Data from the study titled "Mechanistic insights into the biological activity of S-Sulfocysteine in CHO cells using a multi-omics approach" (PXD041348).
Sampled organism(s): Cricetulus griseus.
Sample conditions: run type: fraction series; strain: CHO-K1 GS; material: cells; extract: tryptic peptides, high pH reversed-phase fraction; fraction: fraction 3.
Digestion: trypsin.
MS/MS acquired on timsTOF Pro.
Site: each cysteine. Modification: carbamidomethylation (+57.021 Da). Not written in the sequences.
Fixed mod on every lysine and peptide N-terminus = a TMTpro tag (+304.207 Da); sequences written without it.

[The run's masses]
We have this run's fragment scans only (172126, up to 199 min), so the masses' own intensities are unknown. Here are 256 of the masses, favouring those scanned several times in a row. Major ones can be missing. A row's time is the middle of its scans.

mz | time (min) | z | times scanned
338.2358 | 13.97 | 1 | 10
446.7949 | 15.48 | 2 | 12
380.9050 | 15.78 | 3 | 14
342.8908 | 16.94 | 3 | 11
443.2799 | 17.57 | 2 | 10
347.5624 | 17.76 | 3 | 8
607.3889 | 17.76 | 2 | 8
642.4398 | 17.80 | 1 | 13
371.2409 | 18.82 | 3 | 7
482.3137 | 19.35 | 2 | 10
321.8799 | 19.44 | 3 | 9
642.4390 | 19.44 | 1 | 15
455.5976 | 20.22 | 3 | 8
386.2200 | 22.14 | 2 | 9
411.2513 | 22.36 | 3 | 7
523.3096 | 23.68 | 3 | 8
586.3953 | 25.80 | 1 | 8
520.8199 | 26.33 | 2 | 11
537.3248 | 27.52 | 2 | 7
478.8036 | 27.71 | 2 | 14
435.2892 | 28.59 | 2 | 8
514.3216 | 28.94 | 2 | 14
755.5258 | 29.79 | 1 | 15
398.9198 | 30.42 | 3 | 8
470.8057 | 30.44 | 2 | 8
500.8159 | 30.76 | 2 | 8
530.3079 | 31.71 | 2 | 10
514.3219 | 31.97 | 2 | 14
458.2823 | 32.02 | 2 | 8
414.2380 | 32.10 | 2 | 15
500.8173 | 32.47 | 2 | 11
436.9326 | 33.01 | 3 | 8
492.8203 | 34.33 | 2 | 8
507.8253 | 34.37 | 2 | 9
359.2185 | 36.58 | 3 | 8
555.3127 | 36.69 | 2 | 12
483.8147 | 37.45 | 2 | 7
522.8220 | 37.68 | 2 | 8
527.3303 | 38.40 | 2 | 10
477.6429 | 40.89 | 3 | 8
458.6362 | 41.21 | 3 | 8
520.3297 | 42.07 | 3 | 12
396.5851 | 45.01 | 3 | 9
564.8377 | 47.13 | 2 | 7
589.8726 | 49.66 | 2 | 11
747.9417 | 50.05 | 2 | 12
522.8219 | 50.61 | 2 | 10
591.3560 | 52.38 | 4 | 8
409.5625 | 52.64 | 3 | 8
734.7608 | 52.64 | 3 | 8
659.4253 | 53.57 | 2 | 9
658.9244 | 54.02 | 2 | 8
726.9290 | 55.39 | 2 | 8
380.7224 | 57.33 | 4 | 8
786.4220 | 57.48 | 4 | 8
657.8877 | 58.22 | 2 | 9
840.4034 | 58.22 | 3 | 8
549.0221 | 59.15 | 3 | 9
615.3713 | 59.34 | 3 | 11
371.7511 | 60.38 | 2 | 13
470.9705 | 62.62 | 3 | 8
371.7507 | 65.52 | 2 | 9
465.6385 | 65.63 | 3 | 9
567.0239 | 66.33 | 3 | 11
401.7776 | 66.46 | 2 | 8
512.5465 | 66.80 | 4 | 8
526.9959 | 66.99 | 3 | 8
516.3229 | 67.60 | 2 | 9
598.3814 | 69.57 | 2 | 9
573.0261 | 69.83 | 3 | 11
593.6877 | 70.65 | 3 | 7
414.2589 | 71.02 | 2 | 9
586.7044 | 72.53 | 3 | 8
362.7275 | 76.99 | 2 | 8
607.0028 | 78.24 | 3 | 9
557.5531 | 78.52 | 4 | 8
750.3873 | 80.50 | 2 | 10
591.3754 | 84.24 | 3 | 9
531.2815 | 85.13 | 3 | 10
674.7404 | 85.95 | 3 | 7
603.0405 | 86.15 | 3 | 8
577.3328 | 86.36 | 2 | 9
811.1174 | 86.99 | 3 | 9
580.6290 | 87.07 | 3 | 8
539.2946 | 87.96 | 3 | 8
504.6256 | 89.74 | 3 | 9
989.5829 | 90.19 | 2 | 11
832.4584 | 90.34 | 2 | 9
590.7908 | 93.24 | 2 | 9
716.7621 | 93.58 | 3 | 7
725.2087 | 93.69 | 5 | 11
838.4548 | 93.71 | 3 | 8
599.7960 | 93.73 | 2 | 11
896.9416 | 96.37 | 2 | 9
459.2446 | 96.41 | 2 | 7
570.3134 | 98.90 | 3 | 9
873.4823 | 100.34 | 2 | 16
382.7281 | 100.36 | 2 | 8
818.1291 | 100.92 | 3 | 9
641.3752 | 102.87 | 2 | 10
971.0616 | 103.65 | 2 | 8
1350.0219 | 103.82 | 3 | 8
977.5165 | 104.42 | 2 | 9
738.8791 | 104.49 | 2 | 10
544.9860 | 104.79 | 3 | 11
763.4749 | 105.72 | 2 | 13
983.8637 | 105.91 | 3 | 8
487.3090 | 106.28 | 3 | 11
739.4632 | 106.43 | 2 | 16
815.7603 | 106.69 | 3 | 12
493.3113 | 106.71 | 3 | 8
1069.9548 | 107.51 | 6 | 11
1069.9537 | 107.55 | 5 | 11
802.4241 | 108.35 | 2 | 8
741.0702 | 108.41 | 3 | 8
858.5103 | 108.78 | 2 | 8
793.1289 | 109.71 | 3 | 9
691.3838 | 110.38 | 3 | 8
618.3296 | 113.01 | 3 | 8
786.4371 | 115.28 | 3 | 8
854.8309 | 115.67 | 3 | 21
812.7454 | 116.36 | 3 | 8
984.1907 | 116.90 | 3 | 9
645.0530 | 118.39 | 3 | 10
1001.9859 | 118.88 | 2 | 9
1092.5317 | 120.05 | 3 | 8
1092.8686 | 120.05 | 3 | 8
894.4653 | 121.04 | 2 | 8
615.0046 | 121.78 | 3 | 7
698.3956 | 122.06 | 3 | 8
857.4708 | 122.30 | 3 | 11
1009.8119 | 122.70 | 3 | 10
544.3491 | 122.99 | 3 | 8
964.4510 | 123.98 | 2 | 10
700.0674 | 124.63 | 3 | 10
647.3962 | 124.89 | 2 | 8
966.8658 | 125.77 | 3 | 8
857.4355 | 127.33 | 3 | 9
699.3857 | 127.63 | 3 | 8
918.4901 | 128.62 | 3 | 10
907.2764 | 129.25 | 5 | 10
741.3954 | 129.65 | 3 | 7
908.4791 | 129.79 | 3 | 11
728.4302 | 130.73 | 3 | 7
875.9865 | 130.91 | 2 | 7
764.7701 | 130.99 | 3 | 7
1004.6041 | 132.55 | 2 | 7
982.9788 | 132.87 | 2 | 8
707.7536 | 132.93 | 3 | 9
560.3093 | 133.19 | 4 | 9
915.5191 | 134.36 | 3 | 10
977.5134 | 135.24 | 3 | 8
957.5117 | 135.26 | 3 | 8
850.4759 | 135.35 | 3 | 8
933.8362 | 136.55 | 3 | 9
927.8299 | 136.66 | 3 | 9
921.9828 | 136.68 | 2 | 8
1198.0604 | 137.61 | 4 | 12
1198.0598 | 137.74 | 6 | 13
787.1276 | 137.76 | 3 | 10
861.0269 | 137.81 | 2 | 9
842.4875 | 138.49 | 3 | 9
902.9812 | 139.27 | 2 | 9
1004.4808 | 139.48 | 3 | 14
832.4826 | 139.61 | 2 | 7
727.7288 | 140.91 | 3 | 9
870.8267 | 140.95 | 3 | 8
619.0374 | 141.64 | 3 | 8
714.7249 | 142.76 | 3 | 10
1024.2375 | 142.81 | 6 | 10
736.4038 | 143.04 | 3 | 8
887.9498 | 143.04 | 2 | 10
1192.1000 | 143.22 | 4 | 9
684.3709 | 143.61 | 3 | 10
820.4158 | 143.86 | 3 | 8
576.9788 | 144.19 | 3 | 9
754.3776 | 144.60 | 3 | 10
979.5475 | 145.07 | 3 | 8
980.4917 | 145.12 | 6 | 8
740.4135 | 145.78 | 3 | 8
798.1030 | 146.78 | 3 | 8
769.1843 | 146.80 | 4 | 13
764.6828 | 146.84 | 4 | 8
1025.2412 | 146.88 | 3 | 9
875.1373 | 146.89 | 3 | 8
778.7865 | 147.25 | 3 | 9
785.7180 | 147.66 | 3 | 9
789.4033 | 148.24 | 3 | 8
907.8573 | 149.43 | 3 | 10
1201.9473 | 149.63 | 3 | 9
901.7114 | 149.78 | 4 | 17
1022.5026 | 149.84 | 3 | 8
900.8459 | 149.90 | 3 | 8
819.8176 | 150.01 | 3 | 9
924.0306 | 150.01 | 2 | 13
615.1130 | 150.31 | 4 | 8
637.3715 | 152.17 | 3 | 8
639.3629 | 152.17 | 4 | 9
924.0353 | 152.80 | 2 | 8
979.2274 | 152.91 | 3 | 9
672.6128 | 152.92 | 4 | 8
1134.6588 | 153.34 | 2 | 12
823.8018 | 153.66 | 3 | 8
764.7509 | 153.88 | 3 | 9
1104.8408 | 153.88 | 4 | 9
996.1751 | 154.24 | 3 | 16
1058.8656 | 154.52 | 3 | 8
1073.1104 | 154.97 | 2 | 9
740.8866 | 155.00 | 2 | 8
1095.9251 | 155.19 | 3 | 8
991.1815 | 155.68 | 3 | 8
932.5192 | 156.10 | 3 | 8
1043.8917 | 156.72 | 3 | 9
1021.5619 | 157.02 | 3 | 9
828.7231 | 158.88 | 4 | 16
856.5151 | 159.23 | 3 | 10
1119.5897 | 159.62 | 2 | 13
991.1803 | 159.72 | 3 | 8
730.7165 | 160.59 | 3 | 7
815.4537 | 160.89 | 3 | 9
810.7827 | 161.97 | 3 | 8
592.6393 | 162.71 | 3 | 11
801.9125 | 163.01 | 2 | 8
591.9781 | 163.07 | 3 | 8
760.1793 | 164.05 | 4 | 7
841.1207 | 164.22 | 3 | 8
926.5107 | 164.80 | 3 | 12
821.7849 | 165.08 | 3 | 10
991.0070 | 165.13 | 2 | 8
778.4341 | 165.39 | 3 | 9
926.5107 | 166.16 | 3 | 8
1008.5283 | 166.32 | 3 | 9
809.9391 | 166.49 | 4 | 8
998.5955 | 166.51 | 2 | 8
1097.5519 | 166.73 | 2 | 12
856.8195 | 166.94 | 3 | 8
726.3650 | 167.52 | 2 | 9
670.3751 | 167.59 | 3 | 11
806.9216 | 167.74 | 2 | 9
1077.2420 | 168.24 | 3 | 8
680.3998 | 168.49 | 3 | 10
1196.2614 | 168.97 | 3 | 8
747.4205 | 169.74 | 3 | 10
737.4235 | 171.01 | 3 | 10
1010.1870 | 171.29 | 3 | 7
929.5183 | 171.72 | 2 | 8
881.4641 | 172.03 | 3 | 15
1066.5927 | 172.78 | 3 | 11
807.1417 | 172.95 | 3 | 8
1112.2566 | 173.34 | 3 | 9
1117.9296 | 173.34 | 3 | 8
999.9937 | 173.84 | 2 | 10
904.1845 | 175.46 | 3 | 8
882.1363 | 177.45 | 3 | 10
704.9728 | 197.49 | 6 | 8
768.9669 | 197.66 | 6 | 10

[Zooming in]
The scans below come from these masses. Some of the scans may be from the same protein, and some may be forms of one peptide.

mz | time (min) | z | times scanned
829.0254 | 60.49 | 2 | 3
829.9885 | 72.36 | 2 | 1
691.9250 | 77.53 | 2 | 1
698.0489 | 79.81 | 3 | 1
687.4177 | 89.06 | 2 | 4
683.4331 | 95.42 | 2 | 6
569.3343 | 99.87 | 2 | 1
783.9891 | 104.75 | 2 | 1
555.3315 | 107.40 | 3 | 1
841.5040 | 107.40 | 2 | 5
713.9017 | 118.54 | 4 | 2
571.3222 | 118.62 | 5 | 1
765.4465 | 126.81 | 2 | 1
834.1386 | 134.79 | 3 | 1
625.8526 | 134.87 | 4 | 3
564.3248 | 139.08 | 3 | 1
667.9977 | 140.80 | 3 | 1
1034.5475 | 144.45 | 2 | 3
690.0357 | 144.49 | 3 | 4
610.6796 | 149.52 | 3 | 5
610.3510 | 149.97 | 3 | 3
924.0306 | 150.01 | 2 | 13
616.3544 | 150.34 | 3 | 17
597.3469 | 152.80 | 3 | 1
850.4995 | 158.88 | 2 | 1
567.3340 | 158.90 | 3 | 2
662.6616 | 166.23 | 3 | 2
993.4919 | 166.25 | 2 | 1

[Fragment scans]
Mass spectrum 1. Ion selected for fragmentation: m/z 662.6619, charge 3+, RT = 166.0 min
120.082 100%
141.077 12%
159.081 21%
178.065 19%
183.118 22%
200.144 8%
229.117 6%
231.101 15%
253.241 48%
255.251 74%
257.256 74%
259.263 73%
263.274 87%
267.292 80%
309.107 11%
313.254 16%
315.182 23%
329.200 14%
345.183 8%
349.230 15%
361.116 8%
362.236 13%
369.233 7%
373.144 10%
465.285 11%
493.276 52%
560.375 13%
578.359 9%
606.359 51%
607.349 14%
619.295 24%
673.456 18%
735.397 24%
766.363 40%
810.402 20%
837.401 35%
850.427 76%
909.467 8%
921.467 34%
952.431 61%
Shortlist:
* GMLEDALDAFCQVGR	confident, 99%
Protein: Solute carrier family 35 member F6 (Slc35f6, G3GXR3)
Annotation:
120.082 imm(F)
229.117 int(LD)
362.236 b_1
465.285 a_2
493.276 b_2
578.359 a_3
606.359 b_3
619.295 y_5
735.397 b_4
766.363 y_6
837.401 y_7
850.427 b_5
921.467 b_6
952.431 y_8

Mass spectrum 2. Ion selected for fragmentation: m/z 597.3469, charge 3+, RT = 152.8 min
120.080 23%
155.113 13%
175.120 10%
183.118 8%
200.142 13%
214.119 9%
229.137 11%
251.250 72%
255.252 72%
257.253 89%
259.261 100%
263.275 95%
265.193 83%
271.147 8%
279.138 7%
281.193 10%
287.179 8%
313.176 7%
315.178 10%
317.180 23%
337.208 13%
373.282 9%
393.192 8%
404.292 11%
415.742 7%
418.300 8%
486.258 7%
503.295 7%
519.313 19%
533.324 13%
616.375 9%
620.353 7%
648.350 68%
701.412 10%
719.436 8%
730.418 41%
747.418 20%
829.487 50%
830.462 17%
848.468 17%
Shortlist:
* VDEVTIVNILTNR	confident, 99%
Protein: Annexin (Anxa2, A0A8C2QG32)
Annotation:
175.120 y_1
503.295 y_4
519.313 b_2
616.375 y_5
620.353 a_3
648.350 b_3
730.418 y_6
747.418 b_4
829.487 y_7
830.462 b_5-H2O
848.468 b_5

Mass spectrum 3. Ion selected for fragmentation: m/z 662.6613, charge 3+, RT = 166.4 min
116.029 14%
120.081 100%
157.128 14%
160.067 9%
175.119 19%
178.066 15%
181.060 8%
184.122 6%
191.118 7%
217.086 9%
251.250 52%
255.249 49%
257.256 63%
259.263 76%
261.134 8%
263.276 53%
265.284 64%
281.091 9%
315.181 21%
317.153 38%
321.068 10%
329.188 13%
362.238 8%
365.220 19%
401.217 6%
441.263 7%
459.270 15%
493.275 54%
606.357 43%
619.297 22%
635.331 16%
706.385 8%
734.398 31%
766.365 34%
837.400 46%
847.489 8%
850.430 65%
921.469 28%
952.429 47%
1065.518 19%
Same precursor as scan 1 and at about the same time. Recurring here: scan 1's b_2, b_3, b_5, b_6, y_5, y_6, y_7 and y_8.
Shortlist:
* GMLEDALDAFCQVGR	confident, 99%
Protein: Solute carrier family 35 member F6 (Slc35f6, G3GXR3)
Annotation:
120.081 imm(F)
175.119 y_1
362.238 b_1
459.270 y_4
493.275 b_2
606.357 b_3
619.297 y_5
766.365 y_6
837.400 y_7
850.430 b_5
921.469 b_6
952.429 y_8
1065.518 y_9

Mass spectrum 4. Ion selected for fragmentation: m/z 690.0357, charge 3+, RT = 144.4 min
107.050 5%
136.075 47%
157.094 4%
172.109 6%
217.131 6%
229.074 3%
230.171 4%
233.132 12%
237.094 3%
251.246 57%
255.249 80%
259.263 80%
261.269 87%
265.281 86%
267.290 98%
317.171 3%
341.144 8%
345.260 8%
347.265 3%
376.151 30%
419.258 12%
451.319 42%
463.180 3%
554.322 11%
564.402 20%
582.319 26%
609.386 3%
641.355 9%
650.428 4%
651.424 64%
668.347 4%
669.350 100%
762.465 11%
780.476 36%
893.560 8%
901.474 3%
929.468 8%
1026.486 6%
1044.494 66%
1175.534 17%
Shortlist:
* NYSPYDMLESIK	confident, 99%
Protein: Annexin (Anxa2, A0A8C2QG32)
Annotation:
136.075 imm(Y)
376.151 int(PYD)
419.258 b_1
451.319 y_1
463.180 int(SPYD)
554.322 a_2
564.402 y_2
582.319 b_2
641.355 a_3
669.350 b_3
762.465 y_4-H2O
780.476 y_4
893.560 y_5
901.474 a_5
929.468 b_5
1026.486 b_6-H2O
1044.494 b_6
1175.534 b_7

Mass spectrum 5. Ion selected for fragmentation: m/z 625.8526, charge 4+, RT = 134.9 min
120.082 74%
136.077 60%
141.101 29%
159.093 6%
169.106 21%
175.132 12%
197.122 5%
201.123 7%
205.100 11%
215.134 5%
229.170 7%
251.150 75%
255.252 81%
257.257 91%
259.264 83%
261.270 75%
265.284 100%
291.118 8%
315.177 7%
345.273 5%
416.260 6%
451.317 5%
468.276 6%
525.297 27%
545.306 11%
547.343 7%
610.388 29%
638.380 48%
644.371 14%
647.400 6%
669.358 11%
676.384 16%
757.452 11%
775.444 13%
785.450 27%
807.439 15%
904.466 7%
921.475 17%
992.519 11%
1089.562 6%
Shortlist:
* NYSPYDMLESIKK	tentative, 60%
* another sequence or form	tentative, 40%
Protein: Annexin (Anxa2, A0A8C2QG32), if the peptide is right
Annotation:
136.077 imm(Y)
451.317 y_1
669.358 b_3
Probable second peptide in the scan: YGLFPANYVELRQ/3 at m/z 625.34, with y_3 416.260, b_2 525.297, y_4 545.306, b_3 638.380, y_5 644.371, b_4 785.450, y_6 807.439, y_7 921.475, y_8 992.519, y_9 1089.562

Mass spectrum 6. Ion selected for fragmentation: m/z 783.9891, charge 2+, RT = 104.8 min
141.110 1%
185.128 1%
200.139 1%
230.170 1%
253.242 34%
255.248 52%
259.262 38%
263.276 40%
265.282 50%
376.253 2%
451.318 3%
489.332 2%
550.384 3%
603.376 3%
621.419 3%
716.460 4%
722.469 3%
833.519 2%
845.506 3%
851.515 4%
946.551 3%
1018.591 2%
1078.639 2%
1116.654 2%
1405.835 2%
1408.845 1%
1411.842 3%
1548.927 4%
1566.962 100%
Shortlist:
* ALNIETAVK	fairly confident, 90%
Protein: Annexin (Anxa2, A0A8C2QG32)
Annotation:
376.253 b_1
451.318 y_1
489.332 b_2
550.384 y_2
603.376 b_3
621.419 y_3
716.460 b_4
722.469 y_4
845.506 b_5
851.515 y_5
946.551 b_6
1078.639 y_7
1116.654 b_8
1566.962 precursor

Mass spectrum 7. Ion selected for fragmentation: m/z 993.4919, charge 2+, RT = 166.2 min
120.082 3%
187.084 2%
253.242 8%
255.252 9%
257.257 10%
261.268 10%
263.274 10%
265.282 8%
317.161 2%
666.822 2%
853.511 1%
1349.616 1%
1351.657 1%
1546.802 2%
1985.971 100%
Shortlist:
* GMLEDALDAFCQVGR	tentative, 60%
* another sequence or form	tentative, 40%
Protein: Solute carrier family 35 member F6 (Slc35f6, G3GXR3), if the peptide is right
Annotation:
120.082 imm(F)
1985.971 precursor

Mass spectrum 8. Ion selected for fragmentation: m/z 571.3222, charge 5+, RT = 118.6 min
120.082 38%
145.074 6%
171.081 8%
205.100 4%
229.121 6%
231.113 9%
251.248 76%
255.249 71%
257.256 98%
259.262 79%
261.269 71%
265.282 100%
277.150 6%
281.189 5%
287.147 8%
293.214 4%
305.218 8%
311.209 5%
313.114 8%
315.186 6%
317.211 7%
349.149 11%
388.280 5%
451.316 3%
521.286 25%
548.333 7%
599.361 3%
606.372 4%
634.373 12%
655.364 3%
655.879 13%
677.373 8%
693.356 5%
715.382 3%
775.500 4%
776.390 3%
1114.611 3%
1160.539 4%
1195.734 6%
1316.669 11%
Shortlist:
* TDLEKDIISDTSGDFRK	confident, 99%
Protein: Annexin (Anxa2, A0A8C2QG32)
Annotation:
120.082 imm(F)
451.316 y_1
521.286 b_2
606.372 a_3
634.373 b_3
655.879 b_6^2
715.382 y_10^2
1114.611 y_7
1195.734 b_5
1316.669 y_9

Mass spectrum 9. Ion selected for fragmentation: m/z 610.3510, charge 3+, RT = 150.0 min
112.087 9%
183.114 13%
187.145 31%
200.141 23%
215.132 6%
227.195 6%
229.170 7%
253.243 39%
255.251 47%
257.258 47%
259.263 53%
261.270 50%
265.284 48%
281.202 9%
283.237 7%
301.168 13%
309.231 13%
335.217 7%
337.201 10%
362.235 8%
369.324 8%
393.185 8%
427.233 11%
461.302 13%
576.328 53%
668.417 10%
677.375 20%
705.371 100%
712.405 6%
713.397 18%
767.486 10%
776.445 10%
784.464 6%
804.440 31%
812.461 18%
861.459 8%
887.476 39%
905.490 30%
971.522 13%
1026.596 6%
Shortlist:
* GVDEVT[Dehydrated]IVNILTNR	tentative, 40%
* GVDEVTIVNILT[Dehydrated]NR	doubtful, 35%
* another sequence or form	doubtful, 25%
Localization is not certain.
Protein: Annexin (Anxa2, A0A8C2QG32), if the peptide is right
Annotation for the leading candidate:
112.087 imm(R-NH3)
362.235 b_1
461.302 b_2
576.328 b_3
677.375 a_4
705.371 b_4
712.405 y_6-H2O
713.397 y_6-NH3
776.445 a_5
804.440 b_5
812.461 y_7-NH3
887.476 b_6

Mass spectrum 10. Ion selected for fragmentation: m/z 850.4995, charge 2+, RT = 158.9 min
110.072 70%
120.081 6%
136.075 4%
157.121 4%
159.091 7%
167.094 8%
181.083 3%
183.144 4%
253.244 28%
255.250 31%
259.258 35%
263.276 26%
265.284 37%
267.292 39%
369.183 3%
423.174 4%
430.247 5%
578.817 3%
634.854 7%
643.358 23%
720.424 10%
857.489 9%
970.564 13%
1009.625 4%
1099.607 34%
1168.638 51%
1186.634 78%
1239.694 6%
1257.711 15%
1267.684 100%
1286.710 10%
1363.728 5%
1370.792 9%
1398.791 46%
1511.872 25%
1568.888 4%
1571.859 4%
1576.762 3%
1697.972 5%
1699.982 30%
Shortlist:
* SALSGHLESVILGL	confident, 99%
Protein: Annexin (Anxa2, A0A8C2QG32)
Annotation:
110.072 imm(H)
643.358 b_10^2
720.424 b_5
857.489 b_6
970.564 b_7
1099.607 b_8
1168.638 b_9-H2O
1186.634 b_9
1267.684 b_10-H2O
1370.792 a_11
1398.791 b_11
1511.872 b_12
1568.888 b_13
1699.982 precursor

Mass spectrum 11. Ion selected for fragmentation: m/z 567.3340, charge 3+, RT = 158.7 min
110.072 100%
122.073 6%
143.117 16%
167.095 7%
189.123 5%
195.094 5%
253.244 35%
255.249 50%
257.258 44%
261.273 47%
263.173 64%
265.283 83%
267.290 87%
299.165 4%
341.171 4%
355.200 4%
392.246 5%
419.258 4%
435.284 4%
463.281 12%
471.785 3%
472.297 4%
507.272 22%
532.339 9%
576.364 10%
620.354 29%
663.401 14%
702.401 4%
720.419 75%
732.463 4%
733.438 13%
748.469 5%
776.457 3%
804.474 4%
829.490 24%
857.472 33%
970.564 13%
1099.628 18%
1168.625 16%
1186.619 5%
The same neutral mass as scan 10, in a different charge state and at about the same time. Shared peaks include scan 10's b_5, b_6, b_7, b_8 and b_9.
Shortlist:
* SALSGHLESVILGL	confident, 99%
Protein: Annexin (Anxa2, A0A8C2QG32)
Annotation:
110.072 imm(H)
189.123 y_2
392.246 b_1
435.284 a_2
463.281 b_2
576.364 b_3
663.401 b_4
702.401 b_5-H2O
720.419 b_5
857.472 b_6
970.564 b_7
1099.628 b_8
1168.625 b_9-H2O
1186.619 b_9

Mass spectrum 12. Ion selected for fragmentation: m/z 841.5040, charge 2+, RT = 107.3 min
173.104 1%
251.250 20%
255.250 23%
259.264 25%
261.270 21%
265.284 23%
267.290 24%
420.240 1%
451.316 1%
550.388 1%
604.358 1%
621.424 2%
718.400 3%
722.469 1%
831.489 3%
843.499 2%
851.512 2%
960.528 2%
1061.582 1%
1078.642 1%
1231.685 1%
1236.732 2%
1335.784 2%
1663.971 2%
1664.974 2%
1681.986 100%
Against scan 6, this peptide measures about 115.03 Da heavier. The peaks in common include that scan's y_1, y_2, y_3, y_4, y_5 and y_7. Moved by the same mass: that scan's b_2 to 604.358 (b_3 here), b_3 to 718.400 (b_4 here), b_4 to 831.489 (b_5 here), b_5 to 960.528 (b_6 here), b_6 to 1061.582 (b_7 here).
Shortlist:
* DALNIETAVK	fairly confident, 90%
Protein: Annexin (Anxa2, A0A8C2QG32)
Annotation:
420.240 b_1
451.316 y_1
550.388 y_2
604.358 b_3
621.424 y_3
718.400 b_4
722.469 y_4
831.489 b_5
851.512 y_5
960.528 b_6
1061.582 b_7
1078.642 y_7
1231.685 b_9
1681.986 precursor

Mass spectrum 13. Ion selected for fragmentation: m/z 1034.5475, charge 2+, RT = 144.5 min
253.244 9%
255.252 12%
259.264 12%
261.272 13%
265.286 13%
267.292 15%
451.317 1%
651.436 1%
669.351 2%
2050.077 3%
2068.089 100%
Shortlist:
* NYSPYDMLESIK	fairly confident, 90%
Protein: Annexin (Anxa2, A0A8C2QG32)
Annotation:
451.317 y_1
651.436 y_3
669.351 b_3
2068.089 precursor

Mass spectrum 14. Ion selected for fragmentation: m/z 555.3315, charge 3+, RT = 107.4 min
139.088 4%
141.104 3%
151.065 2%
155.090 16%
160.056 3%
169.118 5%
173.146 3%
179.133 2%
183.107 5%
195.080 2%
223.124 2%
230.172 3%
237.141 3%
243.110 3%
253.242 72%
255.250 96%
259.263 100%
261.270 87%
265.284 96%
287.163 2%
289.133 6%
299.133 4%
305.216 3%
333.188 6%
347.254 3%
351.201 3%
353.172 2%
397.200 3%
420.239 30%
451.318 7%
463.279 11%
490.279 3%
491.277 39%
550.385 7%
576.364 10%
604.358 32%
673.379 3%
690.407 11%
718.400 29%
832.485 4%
Relative to scan 12, the neutral mass is about 18.02 Da lighter. Recurring here: scan 12's b_1, b_3, b_4, y_1 and y_2.
Shortlist:
* DALNIET[Dehydrated]AVK	tentative, 60%
* DALNIE[Dehydrated]TAVK	doubtful, 25%
* another sequence or form	doubtful, 15%
Localization is not certain.
Protein: Annexin (Anxa2, A0A8C2QG32)
Annotation for the leading candidate:
420.239 b_1
451.318 y_1
463.279 a_2
491.277 b_2
550.385 y_2
576.364 a_3
604.358 b_3
690.407 a_4
718.400 b_4

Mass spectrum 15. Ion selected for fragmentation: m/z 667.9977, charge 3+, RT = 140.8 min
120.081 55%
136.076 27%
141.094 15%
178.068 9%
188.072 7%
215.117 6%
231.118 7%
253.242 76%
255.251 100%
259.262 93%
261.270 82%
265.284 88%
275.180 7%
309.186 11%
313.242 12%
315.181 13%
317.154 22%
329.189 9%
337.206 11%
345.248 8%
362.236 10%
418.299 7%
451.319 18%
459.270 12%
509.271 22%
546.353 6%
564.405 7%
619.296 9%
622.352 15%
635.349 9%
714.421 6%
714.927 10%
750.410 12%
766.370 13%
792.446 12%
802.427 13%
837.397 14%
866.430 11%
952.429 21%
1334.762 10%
Relative to scan 1, the neutral mass is about 16.01 Da heavier. Recurring here: scan 1's b_1, y_5, y_6, y_7 and y_8. Shifted by that mass: that scan's b_2 to 509.271, b_3 to 622.352, b_5 to 866.430.
Shortlist:
* GM[Oxidation]LEDALDAFCQVGR	confident, 99%
Protein: Solute carrier family 35 member F6 (Slc35f6, G3GXR3)
Annotation:
120.081 imm(F)
215.117 y_2-NH3
362.236 b_1
459.270 y_4
509.271 b_2
619.296 y_5
622.352 b_3
766.370 y_6
802.427 b_5-CH4SO
837.397 y_7
866.430 b_5
952.429 y_8

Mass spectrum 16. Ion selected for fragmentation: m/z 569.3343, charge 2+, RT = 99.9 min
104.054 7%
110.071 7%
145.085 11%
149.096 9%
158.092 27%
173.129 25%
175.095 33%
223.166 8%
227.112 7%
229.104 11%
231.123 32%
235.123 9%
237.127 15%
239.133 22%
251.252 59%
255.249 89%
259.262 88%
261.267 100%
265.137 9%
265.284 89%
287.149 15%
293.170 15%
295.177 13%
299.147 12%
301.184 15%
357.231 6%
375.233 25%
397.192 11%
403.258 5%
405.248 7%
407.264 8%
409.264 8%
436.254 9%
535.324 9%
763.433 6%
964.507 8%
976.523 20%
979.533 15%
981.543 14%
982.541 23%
Shortlist:
* MVLDSLR	fairly confident, 90%
Protein: Solute carrier family 35 member F6 (Slc35f6, G3GXR3)
Annotation:
104.054 imm(M)
158.092 y_1-NH3
293.170 y_5-H2O^2
357.231 y_3-H2O
375.233 y_3
436.254 b_1
535.324 b_2
763.433 b_4

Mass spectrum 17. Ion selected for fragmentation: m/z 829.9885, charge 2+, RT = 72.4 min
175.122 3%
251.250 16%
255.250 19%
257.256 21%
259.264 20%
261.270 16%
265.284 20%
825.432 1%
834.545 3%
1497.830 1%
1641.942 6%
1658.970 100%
Shortlist:
* ELYDAGVKR	fairly confident, 90%
Protein: Annexin (Anxa2, A0A8C2QG32)
Annotation:
175.122 y_1
825.432 b_4
834.545 y_5
1658.970 precursor

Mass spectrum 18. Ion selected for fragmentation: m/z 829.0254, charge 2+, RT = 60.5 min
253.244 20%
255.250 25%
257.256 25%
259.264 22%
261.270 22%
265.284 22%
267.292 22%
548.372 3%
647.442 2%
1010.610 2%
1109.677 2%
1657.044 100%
Shortlist:
* KGTDVPK	fairly confident, 90%
Protein: Annexin (Anxa2, A0A8C2QG32)
Annotation:
548.372 y_2
647.442 y_3
1010.610 b_4
1109.677 b_5
1657.044 precursor

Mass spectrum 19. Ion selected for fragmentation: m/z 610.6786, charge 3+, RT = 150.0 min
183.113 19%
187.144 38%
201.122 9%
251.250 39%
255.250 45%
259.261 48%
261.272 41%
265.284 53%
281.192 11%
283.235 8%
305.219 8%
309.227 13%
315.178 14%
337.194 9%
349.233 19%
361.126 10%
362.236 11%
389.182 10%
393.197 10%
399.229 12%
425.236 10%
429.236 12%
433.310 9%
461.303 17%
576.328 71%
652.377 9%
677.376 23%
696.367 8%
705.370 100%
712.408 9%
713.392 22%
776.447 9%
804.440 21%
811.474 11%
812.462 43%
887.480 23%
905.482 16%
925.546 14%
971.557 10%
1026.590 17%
Shortlist:
* GVDEVTIVN[Ammonia-loss]ILTNR	doubtful, 35%
* GVDEVTIVNILTN[Ammonia-loss]R	doubtful, 35%
* another sequence or form	doubtful, 30%
Localization is not certain.
Protein: Annexin (Anxa2, A0A8C2QG32), if the peptide is right
Annotation for the leading candidate:
183.113 int(VT-H2O)
201.122 int(VT)
362.236 b_1
425.236 int(N[Ammonia-loss]ILT)
433.310 a_2
461.303 b_2
576.328 b_3
677.376 a_4
696.367 y_6-NH3
705.370 b_4
713.392 y_6
776.447 a_5
804.440 b_5
812.462 y_7
887.480 b_6-H2O
905.482 b_6
925.546 y_8
1026.590 y_9

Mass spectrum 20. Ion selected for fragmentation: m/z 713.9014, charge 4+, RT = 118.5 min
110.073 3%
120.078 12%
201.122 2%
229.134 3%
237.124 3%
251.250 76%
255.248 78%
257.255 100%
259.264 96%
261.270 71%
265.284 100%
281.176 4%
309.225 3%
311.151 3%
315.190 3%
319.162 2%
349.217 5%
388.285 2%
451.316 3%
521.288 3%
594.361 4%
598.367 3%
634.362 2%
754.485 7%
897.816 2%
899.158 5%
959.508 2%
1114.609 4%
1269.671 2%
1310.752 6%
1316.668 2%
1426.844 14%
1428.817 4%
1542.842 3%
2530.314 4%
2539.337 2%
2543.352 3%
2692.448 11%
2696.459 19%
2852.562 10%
Same neutral mass as scan 8, in a different charge state and at about the same time. The peaks in common include scan 8's b_2, b_3, y_1, y_7 and y_9.
Shortlist:
* TDLEKDIISDTSGDFRK	fairly confident, 90%
Protein: Annexin (Anxa2, A0A8C2QG32)
Annotation:
120.078 imm(F)
451.316 y_1
521.288 b_2
598.367 b_5^2
634.362 b_3
754.485 y_3
1114.609 y_7
1310.752 b_6
1316.668 y_9
1542.842 y_11
2852.562 precursor

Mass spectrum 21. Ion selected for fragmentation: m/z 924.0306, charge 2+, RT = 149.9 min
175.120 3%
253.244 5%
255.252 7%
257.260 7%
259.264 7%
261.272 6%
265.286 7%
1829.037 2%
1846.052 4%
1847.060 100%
Shortlist:
* GVDEVTIVNILTNR	tentative, 60%
* another sequence or form	tentative, 40%
Protein: Annexin (Anxa2, A0A8C2QG32), if the peptide is right
Annotation:
175.120 y_1
1847.060 precursor

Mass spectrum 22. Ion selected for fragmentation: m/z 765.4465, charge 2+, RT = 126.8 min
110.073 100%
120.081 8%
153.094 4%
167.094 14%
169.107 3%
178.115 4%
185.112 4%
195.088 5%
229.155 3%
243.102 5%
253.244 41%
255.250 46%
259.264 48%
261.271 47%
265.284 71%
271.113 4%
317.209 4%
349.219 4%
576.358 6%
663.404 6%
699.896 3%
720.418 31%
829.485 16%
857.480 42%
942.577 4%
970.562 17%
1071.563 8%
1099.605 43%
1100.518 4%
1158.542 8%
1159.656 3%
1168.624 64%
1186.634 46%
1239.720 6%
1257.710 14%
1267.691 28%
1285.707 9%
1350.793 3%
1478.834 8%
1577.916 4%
Against scan 11, the neutral mass is about 170.10 Da lighter. Shared peaks include that scan's b_3, b_4, b_5, b_6, b_7, b_8 and b_9.
Shortlist:
* SALSGHLESVIL	confident, 99%
Protein: Annexin (Anxa2, A0A8C2QG32)
Annotation:
110.073 imm(H)
167.094 int(GH-CO)
195.088 int(GH)
576.358 b_3
663.404 b_4
699.896 b_11^2
720.418 b_5
829.485 a_6
857.480 b_6
970.562 b_7
1099.605 b_8
1168.624 b_9-H2O
1186.634 b_9
1257.710 a_10
1267.691 b_10-H2O
1285.707 b_10

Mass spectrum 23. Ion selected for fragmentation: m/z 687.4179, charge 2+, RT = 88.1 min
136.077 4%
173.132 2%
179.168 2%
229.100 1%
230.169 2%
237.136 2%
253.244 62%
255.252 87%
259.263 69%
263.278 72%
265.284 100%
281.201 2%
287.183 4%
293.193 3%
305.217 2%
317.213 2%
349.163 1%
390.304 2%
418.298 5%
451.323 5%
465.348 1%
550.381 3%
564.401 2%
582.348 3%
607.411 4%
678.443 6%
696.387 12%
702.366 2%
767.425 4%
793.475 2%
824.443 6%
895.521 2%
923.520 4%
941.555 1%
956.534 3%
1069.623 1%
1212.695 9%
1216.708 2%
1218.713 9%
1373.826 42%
Shortlist:
* LYDAGVK	fairly confident, 90%
Protein: Annexin (Anxa2, A0A8C2QG32)
Annotation:
136.077 imm(Y)
390.304 a_1
418.298 b_1
451.323 y_1
550.381 y_2
607.411 y_3
678.443 y_4
696.387 b_3
767.425 b_4
793.475 y_5
824.443 b_5
895.521 a_6
923.520 b_6
956.534 y_6
1373.826 precursor

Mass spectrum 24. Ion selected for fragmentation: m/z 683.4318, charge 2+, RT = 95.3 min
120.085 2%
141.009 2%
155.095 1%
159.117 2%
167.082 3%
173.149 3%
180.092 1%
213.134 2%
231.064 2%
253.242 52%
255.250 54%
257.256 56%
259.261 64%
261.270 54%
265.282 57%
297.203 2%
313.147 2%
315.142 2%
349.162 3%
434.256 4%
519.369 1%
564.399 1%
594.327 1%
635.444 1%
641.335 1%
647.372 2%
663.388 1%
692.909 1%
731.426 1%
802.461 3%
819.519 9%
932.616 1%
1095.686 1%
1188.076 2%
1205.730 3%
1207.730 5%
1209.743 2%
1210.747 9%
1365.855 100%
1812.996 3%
Shortlist:
* ELPSALK	fairly confident, 90%
Protein: Annexin (Anxa2, A0A8C2QG32)
Annotation:
434.256 b_1
564.399 y_2
635.444 y_3
731.426 b_4
802.461 b_5
819.519 y_5
932.616 y_6
1365.855 precursor

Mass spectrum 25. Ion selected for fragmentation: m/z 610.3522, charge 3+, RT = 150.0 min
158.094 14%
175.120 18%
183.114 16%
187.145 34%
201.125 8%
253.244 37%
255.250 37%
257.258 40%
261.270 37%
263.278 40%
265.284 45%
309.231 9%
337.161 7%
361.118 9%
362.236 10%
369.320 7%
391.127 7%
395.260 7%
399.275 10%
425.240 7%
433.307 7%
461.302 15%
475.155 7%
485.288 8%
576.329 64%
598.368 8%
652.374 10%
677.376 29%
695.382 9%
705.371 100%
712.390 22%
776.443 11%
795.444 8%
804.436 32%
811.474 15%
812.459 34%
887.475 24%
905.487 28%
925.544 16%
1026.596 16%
Shortlist:
* GVDEVTIVNILT[Dehydrated]NR	fairly confident, 85%
* another sequence or form	doubtful, 15%
Protein: Annexin (Anxa2, A0A8C2QG32)
Annotation:
158.094 y_1-NH3
175.120 y_1
362.236 b_1
433.307 a_2
461.302 b_2
485.288 y_4
576.329 b_3
598.368 y_5
677.376 a_4
695.382 y_6-NH3
705.371 b_4
776.443 a_5
804.436 b_5
811.474 y_7
887.475 b_6-H2O
905.487 b_6

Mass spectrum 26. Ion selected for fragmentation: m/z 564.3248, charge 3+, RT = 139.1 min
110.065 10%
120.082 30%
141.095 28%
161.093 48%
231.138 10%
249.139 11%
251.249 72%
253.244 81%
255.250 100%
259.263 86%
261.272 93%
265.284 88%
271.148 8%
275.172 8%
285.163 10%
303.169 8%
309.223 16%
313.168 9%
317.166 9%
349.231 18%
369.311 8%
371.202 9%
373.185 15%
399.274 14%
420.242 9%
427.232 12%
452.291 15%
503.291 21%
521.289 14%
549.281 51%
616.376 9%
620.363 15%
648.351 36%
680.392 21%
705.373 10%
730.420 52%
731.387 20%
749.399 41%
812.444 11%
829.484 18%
Compared with scan 2, the neutral mass is about 99.07 Da lighter. Recurring here: scan 2's y_4, y_5, y_6 and y_7. Moved by the same mass: scan 2's b_2 to 420.242 (b_1 here), b_3 to 549.281 (b_2 here), b_4 to 648.351 (b_3 here), b_5 to 749.399 (b_4 here).
Shortlist:
* DEVTIVNILTNR	confident, 99%
Protein: Annexin (Anxa2, A0A8C2QG32)
Annotation:
373.185 y_3-NH3
420.242 b_1
503.291 y_4
521.289 a_2
549.281 b_2
616.376 y_5
620.363 a_3
648.351 b_3
730.420 y_6
731.387 b_4-H2O
749.399 b_4
829.484 y_7

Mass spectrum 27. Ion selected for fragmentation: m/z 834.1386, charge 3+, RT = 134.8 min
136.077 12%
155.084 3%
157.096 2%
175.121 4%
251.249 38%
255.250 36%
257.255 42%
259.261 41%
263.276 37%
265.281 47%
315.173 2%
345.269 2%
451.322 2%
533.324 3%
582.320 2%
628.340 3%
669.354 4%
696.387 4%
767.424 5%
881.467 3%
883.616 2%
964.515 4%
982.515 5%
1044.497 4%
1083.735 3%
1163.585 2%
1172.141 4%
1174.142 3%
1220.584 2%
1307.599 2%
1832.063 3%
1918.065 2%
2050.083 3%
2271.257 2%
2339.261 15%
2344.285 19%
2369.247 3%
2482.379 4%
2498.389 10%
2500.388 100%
Relative to scan 4, this peptide measures about 432.31 Da heavier. Shared peaks include that scan's b_2, b_3, b_6 and y_1.
Shortlist:
* NYSPYDMLESIKK	fairly confident, 90%
Protein: Annexin (Anxa2, A0A8C2QG32)
Annotation:
136.077 imm(Y)
451.322 y_1
582.320 b_2
669.354 b_3
883.616 y_2
1044.497 b_6
1083.735 y_4
1832.063 y_10
2050.083 b_12
2500.388 precursor

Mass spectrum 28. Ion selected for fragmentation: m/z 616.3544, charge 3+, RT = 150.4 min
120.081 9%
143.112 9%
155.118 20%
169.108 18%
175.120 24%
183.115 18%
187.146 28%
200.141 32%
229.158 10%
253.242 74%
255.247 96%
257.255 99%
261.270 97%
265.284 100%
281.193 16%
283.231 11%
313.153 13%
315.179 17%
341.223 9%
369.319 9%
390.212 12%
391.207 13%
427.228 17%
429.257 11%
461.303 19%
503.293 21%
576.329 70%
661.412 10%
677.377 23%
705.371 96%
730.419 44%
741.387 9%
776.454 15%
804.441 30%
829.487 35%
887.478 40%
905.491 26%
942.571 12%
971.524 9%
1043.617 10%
Against scan 25, the neutral mass is about 18.01 Da heavier. The peaks in common include that scan's b_2, b_3, b_4, b_5, b_6 and y_1. Moved by the same mass: that scan's y_4 to 503.293, y_7 to 829.487.
Shortlist:
* GVDEVTIVNILTNR	confident, 99%
Protein: Annexin (Anxa2, A0A8C2QG32)
Annotation:
175.120 y_1
390.212 y_3
461.303 b_2
503.293 y_4
576.329 b_3
677.377 a_4
705.371 b_4
730.419 y_6
804.441 b_5
829.487 y_7
887.478 b_6-H2O
905.491 b_6
942.571 y_8
1043.617 y_9

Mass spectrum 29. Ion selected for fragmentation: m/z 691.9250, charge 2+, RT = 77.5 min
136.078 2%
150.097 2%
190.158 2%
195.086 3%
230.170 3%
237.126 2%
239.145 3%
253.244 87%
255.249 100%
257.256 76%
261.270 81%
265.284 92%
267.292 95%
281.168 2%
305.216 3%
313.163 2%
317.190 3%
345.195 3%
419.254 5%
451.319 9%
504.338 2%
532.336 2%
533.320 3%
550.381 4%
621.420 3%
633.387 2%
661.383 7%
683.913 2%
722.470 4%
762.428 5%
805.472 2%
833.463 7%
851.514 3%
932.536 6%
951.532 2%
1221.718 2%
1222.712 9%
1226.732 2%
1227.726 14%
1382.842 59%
Against scan 6, the neutral mass is about 184.13 Da lighter. Shared peaks include scan 6's y_1, y_2, y_3, y_4 and y_5. Shifted by that mass: that scan's b_3 to 419.254 (b_1 here), b_4 to 532.336 (b_2 here), b_5 to 661.383 (b_3 here), b_6 to 762.428 (b_4 here), b_8 to 932.536 (b_6 here).
Shortlist:
* NIETAVK	fairly confident, 90%
Protein: Annexin (Anxa2, A0A8C2QG32)
Annotation:
419.254 b_1
451.319 y_1
504.338 a_2
532.336 b_2
550.381 y_2
621.420 y_3
633.387 a_3
661.383 b_3
722.470 y_4
762.428 b_4
805.472 a_5
833.463 b_5
851.514 y_5
932.536 b_6
1382.842 precursor

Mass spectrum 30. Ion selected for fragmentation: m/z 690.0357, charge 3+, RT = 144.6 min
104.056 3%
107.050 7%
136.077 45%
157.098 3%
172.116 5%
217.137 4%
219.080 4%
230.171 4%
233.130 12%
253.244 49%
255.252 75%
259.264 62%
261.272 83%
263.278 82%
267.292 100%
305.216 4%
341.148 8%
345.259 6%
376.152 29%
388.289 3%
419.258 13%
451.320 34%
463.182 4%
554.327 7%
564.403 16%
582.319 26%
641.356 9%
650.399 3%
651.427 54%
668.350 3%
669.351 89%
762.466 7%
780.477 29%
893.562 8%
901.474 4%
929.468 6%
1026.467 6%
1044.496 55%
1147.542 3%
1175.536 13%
The same precursor as scan 4 and at about the same time. Recurring here: scan 4's b_3, b_5, b_6, b_7, y_1, y_2, y_4 and y_5.
Shortlist:
* NYSPYDMLESIK	confident, 99%
Protein: Annexin (Anxa2, A0A8C2QG32)
Annotation:
136.077 imm(Y)
305.216 whole tag
376.152 int(PYD)
419.258 b_1
451.320 y_1
463.182 int(SPYD)
554.327 a_2
564.403 y_2
582.319 b_2
641.356 a_3
669.351 b_3
762.466 y_4-H2O
780.477 y_4
893.562 y_5
901.474 a_5
929.468 b_5
1044.496 b_6
1147.542 a_7
1175.536 b_7

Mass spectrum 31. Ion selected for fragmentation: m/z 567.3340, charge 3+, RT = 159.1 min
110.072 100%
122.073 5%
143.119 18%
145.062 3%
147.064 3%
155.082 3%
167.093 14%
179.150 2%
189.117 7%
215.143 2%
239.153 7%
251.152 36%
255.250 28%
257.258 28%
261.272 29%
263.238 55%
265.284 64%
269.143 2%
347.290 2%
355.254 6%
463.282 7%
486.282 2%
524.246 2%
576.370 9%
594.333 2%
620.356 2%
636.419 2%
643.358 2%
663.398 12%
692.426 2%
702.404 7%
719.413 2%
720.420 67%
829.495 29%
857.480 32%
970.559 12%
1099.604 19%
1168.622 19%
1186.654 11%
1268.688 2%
The same precursor as scan 11 and at about the same time. The peaks in common include that scan's b_2, b_3, b_4, b_5, b_6, b_7 and b_8.
Shortlist:
* SALSGHLESVILGL	confident, 99%
Protein: Annexin (Anxa2, A0A8C2QG32)
Annotation:
110.072 imm(H)
145.062 int(SG)
251.152 int(HL)
463.282 b_2
576.370 b_3
643.358 b_10^2
663.398 b_4
692.426 a_5
702.404 b_5-H2O
720.420 b_5
857.480 b_6
970.559 b_7
1099.604 b_8
1168.622 b_9-H2O

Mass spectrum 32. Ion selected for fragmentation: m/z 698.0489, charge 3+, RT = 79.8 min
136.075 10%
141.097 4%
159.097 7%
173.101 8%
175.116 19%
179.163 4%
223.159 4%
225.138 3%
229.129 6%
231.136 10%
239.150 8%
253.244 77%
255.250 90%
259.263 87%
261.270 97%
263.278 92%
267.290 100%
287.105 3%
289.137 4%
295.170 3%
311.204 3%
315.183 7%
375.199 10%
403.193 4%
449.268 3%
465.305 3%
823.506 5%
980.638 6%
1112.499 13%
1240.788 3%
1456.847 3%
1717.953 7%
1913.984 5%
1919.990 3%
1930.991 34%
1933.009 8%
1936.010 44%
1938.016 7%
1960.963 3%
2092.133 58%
Shortlist:
* GSVKPYTNFDAER	leaning, 70%
* another sequence or form	doubtful, 30%
Protein: Annexin (Anxa2, A0A8C2QG32), if the peptide is right
Annotation:
136.075 imm(Y)
375.199 y_3
449.268 b_2
980.638 b_4
1112.499 y_9
1717.953 b_10
2092.133 precursor

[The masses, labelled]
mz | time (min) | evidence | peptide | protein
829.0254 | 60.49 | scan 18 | KGTDVPK | Anxa2
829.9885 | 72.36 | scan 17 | ELYDAGVKR | Anxa2
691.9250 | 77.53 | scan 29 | NIETAVK | Anxa2
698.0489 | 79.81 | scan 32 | GSVKPYTNFDAER (uncertain) | Anxa2, if the peptide is right
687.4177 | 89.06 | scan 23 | LYDAGVK | Anxa2
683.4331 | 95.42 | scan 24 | ELPSALK | Anxa2
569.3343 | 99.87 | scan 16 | MVLDSLR | Slc35f6
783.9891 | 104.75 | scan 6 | ALNIETAVK | Anxa2
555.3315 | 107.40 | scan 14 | DALNIET[Dehydrated]AVK (site uncertain) | Anxa2
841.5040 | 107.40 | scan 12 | DALNIETAVK | Anxa2
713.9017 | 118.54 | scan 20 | TDLEKDIISDTSGDFRK | Anxa2
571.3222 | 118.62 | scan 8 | TDLEKDIISDTSGDFRK | Anxa2
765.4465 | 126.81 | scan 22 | SALSGHLESVIL | Anxa2
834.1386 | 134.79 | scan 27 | NYSPYDMLESIKK | Anxa2
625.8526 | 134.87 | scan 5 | NYSPYDMLESIKK (uncertain) | Anxa2, if the peptide is right
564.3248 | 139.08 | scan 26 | DEVTIVNILTNR | Anxa2
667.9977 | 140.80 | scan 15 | GM[Oxidation]LEDALDAFCQVGR | Slc35f6
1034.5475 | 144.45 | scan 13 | NYSPYDMLESIK | Anxa2
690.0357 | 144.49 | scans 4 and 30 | NYSPYDMLESIK | Anxa2
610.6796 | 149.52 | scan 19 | GVDEVTIVN[Ammonia-loss]ILTNR (only a guess) | Anxa2, if the peptide is right
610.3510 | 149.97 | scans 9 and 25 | GVDEVTIVNILT[Dehydrated]NR | Anxa2
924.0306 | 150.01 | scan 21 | GVDEVTIVNILTNR (uncertain) | Anxa2, if the peptide is right
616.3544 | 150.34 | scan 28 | GVDEVTIVNILTNR | Anxa2
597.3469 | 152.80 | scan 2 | VDEVTIVNILTNR | Anxa2
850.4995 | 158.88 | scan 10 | SALSGHLESVILGL | Anxa2
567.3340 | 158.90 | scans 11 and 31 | SALSGHLESVILGL | Anxa2
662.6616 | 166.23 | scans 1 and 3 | GMLEDALDAFCQVGR | Slc35f6
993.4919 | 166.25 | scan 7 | GMLEDALDAFCQVGR (uncertain) | Slc35f6, if the peptide is right

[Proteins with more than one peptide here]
- Scans 1, 3, 15 and 16: 2 peptides of Solute carrier family 35 member F6 (Slc35f6, G3GXR3). These scans cover residues 244-258 and 293-299 of its 372 residues. Scan 7 may belong here too.
- Scans 2, 4, 6, 8, 10, 11, 12, 13, 14, 17, 18, 20, 22, 23, 24, 25, 26, 27, 28, 29, 30 and 31: 15 peptides of Annexin (Anxa2, A0A8C2QG32). These scans cover residues 38-47, 50-63, 82-102, 153-169, 197-212 and 234-246 of its 339 residues. Scans 5, 9, 19, 21 and 32 may belong here too.